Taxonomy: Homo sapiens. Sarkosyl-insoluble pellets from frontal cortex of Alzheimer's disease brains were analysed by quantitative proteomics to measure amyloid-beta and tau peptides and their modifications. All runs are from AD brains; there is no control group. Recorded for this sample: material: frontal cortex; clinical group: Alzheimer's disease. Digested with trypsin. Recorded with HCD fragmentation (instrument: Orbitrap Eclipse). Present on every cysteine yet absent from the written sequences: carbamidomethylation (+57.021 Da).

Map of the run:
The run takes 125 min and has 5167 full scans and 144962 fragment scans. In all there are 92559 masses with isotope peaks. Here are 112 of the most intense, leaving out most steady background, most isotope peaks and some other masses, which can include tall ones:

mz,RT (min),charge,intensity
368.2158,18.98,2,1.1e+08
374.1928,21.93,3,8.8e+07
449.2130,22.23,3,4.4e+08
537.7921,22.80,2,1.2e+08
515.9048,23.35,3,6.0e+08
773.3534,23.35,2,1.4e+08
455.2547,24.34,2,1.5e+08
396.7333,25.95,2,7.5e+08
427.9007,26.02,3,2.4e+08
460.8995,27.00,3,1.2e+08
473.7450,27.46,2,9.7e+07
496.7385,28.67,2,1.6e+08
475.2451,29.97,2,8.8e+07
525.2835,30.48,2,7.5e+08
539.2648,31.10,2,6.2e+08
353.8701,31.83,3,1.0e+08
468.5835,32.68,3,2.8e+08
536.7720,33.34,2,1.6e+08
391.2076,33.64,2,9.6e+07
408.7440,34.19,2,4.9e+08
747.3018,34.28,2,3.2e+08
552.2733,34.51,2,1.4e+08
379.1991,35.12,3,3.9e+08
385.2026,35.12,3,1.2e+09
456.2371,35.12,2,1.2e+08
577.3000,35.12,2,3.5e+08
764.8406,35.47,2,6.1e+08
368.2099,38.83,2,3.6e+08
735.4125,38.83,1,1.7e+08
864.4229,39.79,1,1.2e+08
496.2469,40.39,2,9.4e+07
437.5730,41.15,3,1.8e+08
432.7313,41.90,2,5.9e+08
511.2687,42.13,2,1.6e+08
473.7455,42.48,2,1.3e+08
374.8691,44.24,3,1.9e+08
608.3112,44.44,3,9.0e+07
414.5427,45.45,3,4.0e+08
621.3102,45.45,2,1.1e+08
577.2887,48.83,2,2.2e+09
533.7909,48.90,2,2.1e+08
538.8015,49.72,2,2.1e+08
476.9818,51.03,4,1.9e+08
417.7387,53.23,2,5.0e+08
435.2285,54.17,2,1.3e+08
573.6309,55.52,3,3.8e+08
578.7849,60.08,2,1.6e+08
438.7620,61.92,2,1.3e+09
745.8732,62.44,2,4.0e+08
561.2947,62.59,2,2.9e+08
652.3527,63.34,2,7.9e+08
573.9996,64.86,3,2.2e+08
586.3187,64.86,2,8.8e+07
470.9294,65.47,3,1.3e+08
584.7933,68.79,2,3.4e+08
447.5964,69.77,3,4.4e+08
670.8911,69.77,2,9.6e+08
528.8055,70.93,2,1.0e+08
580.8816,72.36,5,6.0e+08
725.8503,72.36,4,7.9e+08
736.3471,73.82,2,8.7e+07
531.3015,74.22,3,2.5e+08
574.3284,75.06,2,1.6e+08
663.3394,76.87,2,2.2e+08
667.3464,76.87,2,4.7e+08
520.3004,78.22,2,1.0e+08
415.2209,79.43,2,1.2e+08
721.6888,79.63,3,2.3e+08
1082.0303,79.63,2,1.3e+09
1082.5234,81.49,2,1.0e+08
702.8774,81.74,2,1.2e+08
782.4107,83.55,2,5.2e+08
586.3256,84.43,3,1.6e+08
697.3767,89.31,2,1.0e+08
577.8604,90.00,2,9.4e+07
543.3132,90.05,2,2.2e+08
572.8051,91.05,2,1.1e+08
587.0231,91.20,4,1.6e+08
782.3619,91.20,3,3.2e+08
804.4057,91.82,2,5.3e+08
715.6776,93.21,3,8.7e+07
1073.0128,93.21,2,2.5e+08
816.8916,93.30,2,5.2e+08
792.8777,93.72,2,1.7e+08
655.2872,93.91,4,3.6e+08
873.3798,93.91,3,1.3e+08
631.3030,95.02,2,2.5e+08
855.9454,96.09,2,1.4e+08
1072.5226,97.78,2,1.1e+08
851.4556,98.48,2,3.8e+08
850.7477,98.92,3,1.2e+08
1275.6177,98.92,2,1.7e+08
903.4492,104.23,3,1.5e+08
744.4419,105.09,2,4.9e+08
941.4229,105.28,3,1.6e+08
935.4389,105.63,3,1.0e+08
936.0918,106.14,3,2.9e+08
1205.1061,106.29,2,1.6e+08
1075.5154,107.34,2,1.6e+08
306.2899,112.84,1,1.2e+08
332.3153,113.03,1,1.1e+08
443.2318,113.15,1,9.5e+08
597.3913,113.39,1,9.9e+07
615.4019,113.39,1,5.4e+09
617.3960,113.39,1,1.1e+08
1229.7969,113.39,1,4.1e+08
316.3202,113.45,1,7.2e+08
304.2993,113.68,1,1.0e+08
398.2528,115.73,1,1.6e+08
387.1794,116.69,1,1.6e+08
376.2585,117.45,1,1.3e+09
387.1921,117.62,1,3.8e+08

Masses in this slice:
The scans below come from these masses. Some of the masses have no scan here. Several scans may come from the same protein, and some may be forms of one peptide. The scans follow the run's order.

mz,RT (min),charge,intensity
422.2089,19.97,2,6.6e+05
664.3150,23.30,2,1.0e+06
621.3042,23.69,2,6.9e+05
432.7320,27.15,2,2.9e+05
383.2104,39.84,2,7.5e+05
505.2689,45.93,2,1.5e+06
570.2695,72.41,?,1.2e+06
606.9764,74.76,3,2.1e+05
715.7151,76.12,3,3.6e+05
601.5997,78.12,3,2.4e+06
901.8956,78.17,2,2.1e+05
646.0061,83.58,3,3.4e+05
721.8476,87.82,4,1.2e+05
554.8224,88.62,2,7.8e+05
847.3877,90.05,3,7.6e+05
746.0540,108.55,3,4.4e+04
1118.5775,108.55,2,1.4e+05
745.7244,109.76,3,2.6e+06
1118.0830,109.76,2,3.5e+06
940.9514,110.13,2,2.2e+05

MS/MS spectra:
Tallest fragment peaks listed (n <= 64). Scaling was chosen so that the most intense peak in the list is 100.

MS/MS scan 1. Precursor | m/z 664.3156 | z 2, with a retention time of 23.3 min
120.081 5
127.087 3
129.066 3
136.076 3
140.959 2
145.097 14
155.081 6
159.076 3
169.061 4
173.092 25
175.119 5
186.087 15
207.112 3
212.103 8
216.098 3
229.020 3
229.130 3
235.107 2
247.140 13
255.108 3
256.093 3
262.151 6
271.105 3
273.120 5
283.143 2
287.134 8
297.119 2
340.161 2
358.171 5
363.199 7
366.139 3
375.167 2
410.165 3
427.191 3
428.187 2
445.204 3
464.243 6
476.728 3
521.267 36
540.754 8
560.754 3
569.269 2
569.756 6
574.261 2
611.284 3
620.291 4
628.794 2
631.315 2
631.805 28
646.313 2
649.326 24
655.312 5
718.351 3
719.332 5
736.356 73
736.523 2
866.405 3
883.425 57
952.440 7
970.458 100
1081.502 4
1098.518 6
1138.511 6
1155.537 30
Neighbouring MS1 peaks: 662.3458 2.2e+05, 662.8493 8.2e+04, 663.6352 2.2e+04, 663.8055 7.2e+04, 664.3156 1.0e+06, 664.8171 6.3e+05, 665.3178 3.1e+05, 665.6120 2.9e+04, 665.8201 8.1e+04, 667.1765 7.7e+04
Annotated peaks:
175.119 y1
262.151 y2
363.199 y3
464.243 y4
521.267 y5
649.326 y6
736.356 y7
883.425 y8
970.458 y9
1098.518 y10
1155.537 y11
628.794 y12^2+
173.092 b2
358.171 b4
445.204 b5
631.315 y6-18
718.351 y7-18
719.332 y7-17
866.405 y8-17
952.440 y9-18
476.728 y9-18^2+
540.754 y10-18^2+
1138.511 y11-17
569.269 y11-18^2+
569.756 y11-17^2+
155.081 b2-18
212.103 b3-18
340.161 b4-18
427.191 b5-18
574.261 b6-18
145.097 a2
655.312 precursor-18^2+
159.076 int(TG)
186.087 int(GQ)
207.112 int(SF-28)
216.098 int(QS)
235.107 int(SF)
255.108 int(GQS-18)
273.120 int(GQS)
287.134 int(TGQ)
120.081 imm(F)
Top hit: ATGQSFSQGTTSR (0.99)

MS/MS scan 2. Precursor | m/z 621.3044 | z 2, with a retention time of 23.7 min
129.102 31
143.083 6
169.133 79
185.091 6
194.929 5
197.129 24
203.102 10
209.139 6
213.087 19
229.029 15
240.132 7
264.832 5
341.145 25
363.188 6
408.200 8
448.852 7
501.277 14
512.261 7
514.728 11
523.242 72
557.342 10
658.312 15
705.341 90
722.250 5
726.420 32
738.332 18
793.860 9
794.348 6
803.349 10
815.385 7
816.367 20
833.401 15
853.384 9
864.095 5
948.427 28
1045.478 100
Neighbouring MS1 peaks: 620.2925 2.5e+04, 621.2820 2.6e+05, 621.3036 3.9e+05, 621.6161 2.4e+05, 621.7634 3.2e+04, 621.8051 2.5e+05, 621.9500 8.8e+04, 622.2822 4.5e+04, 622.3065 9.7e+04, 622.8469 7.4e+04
Annotated peaks:
363.188 y3
705.341 y7
833.401 y8
948.427 y9
1045.478 y10
523.242 y10^2+
197.129 b2
129.102 y1-18
815.385 y8-18
816.367 y8-17
408.200 y8-18^2+
514.728 y10-17^2+
169.133 a2
185.091 int(PS)
213.087 int(PD)
341.145 int(PDQ)
Top hit: PVPDQPSSASEK (0.90)

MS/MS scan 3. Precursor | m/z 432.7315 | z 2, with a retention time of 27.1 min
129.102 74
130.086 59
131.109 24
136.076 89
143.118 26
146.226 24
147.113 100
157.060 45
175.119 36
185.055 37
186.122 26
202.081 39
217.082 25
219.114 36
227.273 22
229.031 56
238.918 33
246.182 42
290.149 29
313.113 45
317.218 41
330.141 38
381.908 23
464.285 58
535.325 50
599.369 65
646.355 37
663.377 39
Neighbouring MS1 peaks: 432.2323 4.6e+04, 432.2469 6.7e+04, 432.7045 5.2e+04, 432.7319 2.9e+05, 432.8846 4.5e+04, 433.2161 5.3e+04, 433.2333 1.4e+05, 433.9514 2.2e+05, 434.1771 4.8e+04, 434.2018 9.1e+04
Annotated peaks:
147.113 y1
246.182 y2
317.218 y3
464.285 y4
535.325 y5
663.377 y6
202.081 b2
330.141 b3
129.102 y1-18
130.086 y1-17
646.355 y6-17
185.055 b2-17
313.113 b3-17
219.114 int(AF)
290.149 int(AFA)
Top hit: SNQAFAVK (0.99)

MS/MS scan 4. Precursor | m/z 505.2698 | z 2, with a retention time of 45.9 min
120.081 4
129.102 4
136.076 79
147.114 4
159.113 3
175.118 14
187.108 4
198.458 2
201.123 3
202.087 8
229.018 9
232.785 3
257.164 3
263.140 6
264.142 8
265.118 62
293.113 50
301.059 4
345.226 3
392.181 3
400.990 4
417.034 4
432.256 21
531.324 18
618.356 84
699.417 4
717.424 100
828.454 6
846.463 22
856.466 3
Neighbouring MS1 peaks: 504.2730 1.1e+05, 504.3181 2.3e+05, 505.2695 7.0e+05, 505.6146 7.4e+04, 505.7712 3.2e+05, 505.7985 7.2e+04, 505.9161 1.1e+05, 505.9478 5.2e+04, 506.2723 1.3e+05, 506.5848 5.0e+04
Annotated peaks:
175.118 y1
345.226 y3
432.256 y4
531.324 y5
618.356 y6
717.424 y7
846.463 y8
293.113 b2
392.181 b3
257.164 y2-17
699.417 y7-18
828.454 y8-18
265.118 a2
159.113 int(VS-28)
187.108 int(VS)
136.076 imm(Y)
Top hit: YEVSVSAVR (0.99)

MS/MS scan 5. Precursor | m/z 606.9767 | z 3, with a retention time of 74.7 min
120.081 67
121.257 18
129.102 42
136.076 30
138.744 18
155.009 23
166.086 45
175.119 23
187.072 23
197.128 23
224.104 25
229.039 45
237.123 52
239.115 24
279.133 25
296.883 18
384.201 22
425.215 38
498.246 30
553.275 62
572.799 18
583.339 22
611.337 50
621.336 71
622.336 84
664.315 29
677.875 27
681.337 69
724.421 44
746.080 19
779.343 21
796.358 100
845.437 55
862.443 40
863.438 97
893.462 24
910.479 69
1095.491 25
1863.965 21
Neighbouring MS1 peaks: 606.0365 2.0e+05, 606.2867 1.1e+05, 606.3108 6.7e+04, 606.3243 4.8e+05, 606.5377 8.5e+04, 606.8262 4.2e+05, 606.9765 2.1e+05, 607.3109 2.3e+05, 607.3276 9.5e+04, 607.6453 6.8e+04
Annotated peaks:
175.119 y1
425.215 y3
553.275 y4
681.337 y5
796.358 y6
1095.491 y9
384.201 b3
498.246 b4
611.337 b5
724.421 b6
910.479 b8
664.315 y5-17
779.343 y6-17
893.462 b8-17
583.339 a5
187.072 int(GE)
120.081 imm(F)
136.076 imm(Y)
Top hit: VFHNLLGEIDQQYSR (0.99)

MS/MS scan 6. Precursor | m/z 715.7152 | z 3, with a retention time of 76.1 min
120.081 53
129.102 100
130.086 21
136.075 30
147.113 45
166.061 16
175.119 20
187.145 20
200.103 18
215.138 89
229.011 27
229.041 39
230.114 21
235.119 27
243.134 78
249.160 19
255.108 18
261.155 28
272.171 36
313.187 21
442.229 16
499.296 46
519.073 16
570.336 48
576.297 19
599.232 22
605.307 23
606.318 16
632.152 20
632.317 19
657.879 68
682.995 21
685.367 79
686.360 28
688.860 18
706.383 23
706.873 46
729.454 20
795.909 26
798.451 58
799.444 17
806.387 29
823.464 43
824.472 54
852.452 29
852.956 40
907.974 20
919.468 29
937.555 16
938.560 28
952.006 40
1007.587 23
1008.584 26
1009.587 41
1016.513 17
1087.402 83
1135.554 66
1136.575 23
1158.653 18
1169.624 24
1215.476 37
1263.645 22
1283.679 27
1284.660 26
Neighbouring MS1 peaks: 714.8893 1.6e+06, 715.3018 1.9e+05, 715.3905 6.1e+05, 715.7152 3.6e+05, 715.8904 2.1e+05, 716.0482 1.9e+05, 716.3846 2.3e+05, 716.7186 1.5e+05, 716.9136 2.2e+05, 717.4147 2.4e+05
Annotated peaks:
147.113 y1
576.297 y5
806.387 y7
919.468 y8
1135.554 y10
1263.645 y11
632.317 y11^2+
688.860 y12^2+
795.909 y14^2+
852.452 y15^2+
952.006 y17^2+
1016.513 y18^2+
243.134 b2
442.229 b4
129.102 y1-18
130.086 y1-17
907.974 y16-17^2+
215.138 a2
313.187 int(AQL)
852.956 y15^2+ 13C
Top hit: LEAQLVDLKSELTETQAEK (0.99)

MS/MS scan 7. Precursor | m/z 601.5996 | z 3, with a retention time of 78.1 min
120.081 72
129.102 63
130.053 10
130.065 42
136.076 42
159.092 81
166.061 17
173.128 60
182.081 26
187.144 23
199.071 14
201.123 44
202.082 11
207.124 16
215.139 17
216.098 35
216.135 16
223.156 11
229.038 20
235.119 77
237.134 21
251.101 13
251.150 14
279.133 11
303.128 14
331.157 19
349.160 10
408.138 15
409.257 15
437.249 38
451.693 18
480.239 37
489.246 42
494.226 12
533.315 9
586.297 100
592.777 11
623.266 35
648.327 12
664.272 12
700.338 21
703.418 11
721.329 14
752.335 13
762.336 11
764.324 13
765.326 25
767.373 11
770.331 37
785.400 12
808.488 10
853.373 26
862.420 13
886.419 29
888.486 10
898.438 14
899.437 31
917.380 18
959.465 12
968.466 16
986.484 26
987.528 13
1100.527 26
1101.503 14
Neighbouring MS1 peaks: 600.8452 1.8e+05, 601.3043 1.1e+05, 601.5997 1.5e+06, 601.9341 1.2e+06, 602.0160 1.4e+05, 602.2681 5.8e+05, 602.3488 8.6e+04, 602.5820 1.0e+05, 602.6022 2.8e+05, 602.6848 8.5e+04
Annotated peaks:
182.081 y1
489.246 y4
586.297 y5
700.338 y6
886.419 y7
216.135 b2
331.157 b3
494.226 b4
623.266 b5
770.331 b6
917.380 b7
303.128 b5-18^2+
752.335 b6-18
853.373 b7-64
349.160 int(NPH)
408.138 int(DYE)
120.081 imm(F)
136.076 imm(Y)
159.092 imm(W)
Top hit: SKDYEFM[Oxidation]WNPHLGY (0.99)

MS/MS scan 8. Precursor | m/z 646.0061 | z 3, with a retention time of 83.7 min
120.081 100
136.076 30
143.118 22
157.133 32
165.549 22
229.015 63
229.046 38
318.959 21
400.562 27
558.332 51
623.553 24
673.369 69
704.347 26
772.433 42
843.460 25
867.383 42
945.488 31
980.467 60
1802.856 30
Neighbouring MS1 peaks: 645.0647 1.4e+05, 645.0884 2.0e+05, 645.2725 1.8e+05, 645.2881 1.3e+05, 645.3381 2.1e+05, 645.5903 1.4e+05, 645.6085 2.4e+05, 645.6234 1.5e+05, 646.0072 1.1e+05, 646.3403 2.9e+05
Annotated peaks:
558.332 y5
673.369 y6
772.433 y7
843.460 y8
867.383 b9
980.467 b10
Top hit: CGGLHVGDAILAVN[Deamidated]GVNLR (0.90)

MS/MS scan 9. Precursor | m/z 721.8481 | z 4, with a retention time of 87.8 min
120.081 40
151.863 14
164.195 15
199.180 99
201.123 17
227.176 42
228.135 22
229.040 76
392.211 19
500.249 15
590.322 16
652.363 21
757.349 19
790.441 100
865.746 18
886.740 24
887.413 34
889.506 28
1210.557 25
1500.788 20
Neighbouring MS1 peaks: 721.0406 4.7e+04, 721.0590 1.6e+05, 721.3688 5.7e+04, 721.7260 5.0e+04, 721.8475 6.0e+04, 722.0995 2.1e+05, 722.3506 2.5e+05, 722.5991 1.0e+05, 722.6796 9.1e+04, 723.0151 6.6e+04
Annotated peaks:
590.322 y5
790.441 y7
889.506 y8
886.740 y22^3+
227.176 b2
199.180 a2
201.123 int(SL)
228.135 int(LN)
Top hit: LILNYSPRDEEEEM[Oxidation]MEVSLDATKR (0.35); alternatively LILNYSPRDEEEEMM[Oxidation]EVSLDATKR (0.25)
The fragments leave the site open.

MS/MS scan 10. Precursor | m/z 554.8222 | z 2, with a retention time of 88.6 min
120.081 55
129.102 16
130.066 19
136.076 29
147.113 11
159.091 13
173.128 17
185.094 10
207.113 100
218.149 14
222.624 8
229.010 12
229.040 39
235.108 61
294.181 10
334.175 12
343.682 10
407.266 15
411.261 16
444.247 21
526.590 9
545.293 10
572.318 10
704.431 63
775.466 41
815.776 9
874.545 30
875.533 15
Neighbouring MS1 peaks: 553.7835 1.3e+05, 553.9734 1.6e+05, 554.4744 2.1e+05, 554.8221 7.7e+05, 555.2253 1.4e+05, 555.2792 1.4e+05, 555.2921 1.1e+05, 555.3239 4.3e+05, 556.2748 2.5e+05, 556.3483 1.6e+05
Annotated peaks:
147.113 y1
294.181 y2
407.266 y3
704.431 y6
775.466 y7
874.545 y8
235.108 b2
334.175 b3
129.102 y1-18
207.113 a2
185.094 int(PS)
411.261 int(PSIL)
120.081 imm(F)
Top hit: SFVAPSILFK (0.99)

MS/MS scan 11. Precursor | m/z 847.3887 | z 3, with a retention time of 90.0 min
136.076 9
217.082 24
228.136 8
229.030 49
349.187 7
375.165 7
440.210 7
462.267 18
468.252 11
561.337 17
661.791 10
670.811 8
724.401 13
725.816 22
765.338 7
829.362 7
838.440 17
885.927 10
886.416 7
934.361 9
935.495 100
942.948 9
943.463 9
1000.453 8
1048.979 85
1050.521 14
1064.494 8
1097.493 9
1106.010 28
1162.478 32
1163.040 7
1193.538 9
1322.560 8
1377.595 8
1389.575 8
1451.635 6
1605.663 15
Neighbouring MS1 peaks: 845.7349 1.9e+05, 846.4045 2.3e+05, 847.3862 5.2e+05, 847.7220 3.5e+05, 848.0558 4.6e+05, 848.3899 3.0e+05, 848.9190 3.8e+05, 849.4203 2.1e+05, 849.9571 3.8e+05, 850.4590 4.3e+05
Annotated peaks:
349.187 y3
462.267 y4
561.337 y5
724.401 y6
838.440 y7
935.495 y8
468.252 y8^2+
1050.521 y9
765.338 y14^2+
885.927 y16^2+
942.948 y17^2+
1000.453 y18^2+
1048.979 y19^2+
1106.010 y20^2+
217.082 b2
1605.663 b15
1097.493 y20-17^2+
228.136 int(LN)
375.165 int(PNY)
136.076 imm(Y)
Top hit: TDLNPDNLQGGDDLDPNYVLSSR, carrying a sodium ion in place of a proton (+21.982 Da) at an undetermined site (0.90)

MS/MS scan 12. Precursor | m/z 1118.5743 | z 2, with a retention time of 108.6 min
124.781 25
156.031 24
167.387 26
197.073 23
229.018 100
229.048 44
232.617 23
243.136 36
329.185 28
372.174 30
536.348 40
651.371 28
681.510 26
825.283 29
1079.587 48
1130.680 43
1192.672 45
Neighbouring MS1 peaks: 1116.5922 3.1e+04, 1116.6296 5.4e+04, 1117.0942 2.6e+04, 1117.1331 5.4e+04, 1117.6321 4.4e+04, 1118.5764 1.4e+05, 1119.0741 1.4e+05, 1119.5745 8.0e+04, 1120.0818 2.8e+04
Annotated peaks:
536.348 y4
651.371 y5
1079.587 y9
1192.672 y10
243.136 b2
372.174 b3
Top hit: ELEAVCQDVLSLLDN[Deamidated]YLIK (0.90)

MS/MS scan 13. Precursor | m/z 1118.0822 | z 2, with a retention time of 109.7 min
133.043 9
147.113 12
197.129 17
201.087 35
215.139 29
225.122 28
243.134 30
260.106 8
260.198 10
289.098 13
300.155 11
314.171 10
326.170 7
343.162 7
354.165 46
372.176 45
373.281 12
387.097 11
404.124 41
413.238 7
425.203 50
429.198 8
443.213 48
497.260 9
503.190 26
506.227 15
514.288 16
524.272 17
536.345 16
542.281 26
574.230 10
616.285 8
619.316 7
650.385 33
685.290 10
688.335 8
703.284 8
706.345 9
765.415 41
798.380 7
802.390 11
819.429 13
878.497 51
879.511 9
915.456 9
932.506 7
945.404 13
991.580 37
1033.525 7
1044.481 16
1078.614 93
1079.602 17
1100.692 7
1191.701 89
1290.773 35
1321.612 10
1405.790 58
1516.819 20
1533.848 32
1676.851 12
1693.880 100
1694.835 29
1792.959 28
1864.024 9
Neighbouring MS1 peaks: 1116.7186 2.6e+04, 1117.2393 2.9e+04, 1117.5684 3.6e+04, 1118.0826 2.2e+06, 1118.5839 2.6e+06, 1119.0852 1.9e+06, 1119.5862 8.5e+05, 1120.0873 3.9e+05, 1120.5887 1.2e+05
Relative to scan 12, the neutral mass is about 0.98 Da lighter. Shared peaks include scan 12's b2, b3 and y4. Moved by the same mass: that scan's y5 to 650.385, y9 to 1078.614, y10 to 1191.701.
Annotated peaks:
147.113 y1
260.198 y2
373.281 y3
536.345 y4
650.385 y5
765.415 y6
878.497 y7
991.580 y8
1078.614 y9
1191.701 y10
1290.773 y11
1405.790 y12
1533.848 y13
1693.880 y14
1792.959 y15
932.506 y16^2+
243.134 b2
372.176 b3
443.213 b4
542.281 b5
945.404 b8
1044.481 b9
1516.819 y13-17
1676.851 y14-17
225.122 b2-18
354.165 b3-18
425.203 b4-18
524.272 b5-18
215.139 a2
514.288 a5
201.087 int(EA)
260.106 int(VC)
289.098 int(CQ)
300.155 int(EAV)
314.171 int(LEA)
343.162 int(QDV)
404.124 int(CQD)
413.238 int(LEAV)
503.190 int(VCQD)
506.227 int(LDNY)
133.043 imm(C(cam))
Top hit: ELEAVCQDVLSLLDNYLIK (0.99)

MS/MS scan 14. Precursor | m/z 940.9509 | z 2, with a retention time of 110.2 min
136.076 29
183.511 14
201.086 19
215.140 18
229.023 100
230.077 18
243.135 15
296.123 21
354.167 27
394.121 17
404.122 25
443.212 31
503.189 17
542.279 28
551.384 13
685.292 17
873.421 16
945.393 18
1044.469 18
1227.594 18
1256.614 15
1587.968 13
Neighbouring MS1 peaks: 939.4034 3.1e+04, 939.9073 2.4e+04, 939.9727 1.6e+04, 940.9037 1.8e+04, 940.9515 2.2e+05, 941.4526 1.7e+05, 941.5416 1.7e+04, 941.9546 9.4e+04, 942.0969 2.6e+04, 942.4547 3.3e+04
Against scan 13, the neutral mass is about 354.26 Da lighter. Recurring here: scan 13's b2, b4, b5, b8 and b9. Moved by the same mass: scan 13's y5 to 296.123 (y2 here).
Annotated peaks:
296.123 y2
243.135 b2
443.212 b4
542.279 b5
945.393 b8
1044.469 b9
394.121 y3-17
354.167 b3-18
215.140 a2
201.086 int(EA)
230.077 int(DN)
404.122 int(CQD)
503.189 int(VCQD)
136.076 imm(Y)
Top hit: ELEAVCQDVLSLLDNY (0.90)

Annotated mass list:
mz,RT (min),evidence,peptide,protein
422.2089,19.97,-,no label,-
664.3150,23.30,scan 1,ATGQSFSQGTTSR,CTNND2
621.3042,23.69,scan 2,PVPDQPSSASEK,CTNND2
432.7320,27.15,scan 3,SNQAFAVK,RPS6KA5
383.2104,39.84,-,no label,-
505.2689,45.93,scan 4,YEVSVSAVR,TNR
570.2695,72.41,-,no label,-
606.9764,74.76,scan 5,VFHNLLGEIDQQYSR,STAT3
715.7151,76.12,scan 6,LEAQLVDLKSELTETQAEK,GOPC
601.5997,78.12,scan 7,SKDYEFM[Oxidation]WNPHLGY,CKB
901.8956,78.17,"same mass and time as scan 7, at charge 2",SKDYEFM[Oxidation]WNPHLGY,CKB
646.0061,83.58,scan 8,CGGLHVGDAILAVN[Deamidated]GVNLR,GOPC
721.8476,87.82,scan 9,LILNYSPRDEEEEM[Oxidation]MEVSLDATKR (only a guess),"TNR, if the peptide is right"
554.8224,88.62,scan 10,SFVAPSILFK,RPS6KA5
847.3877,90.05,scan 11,"TDLNPDNLQGGDDLDPNYVLSSR plus a sodium ion in place of a proton (+21.982 Da), site not determined",CKB
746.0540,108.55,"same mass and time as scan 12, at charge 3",ELEAVCQDVLSLLDN[Deamidated]YLIK,YWHAG
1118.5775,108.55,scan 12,ELEAVCQDVLSLLDN[Deamidated]YLIK,YWHAG
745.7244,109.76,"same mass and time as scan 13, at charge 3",ELEAVCQDVLSLLDNYLIK,YWHAG
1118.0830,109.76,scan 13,ELEAVCQDVLSLLDNYLIK,YWHAG
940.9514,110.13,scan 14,ELEAVCQDVLSLLDNY,YWHAG

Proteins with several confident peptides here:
- Scans 1 and 2: 2 peptides of Catenin delta-2 (CTNND2, Q9UQB3). These scans cover residues 16-27 and 197-209 of its 1225 residues.
- Scans 3 and 10: 2 peptides of Ribosomal protein S6 kinase alpha-5 (RPS6KA5, O75582). These scans cover residues 376-385 and 448-455 of its 802 residues.
- Scans 6 and 8: 2 peptides of Golgi-associated PDZ and coiled-coil motif-containing protein (GOPC, Q9HD26). These scans cover residues 94-112 and 327-345 of its 462 residues.
- Scans 7 and 11: 2 peptides of Creatine kinase B-type (CKB, P12277). These scans cover residues 108-130 and 266-279 of its 381 residues.
- Scans 12, 13 and 14: 2 peptides of 14-3-3 protein gamma (YWHAG, P61981). These scans cover residues 92-110 of its 247 residues.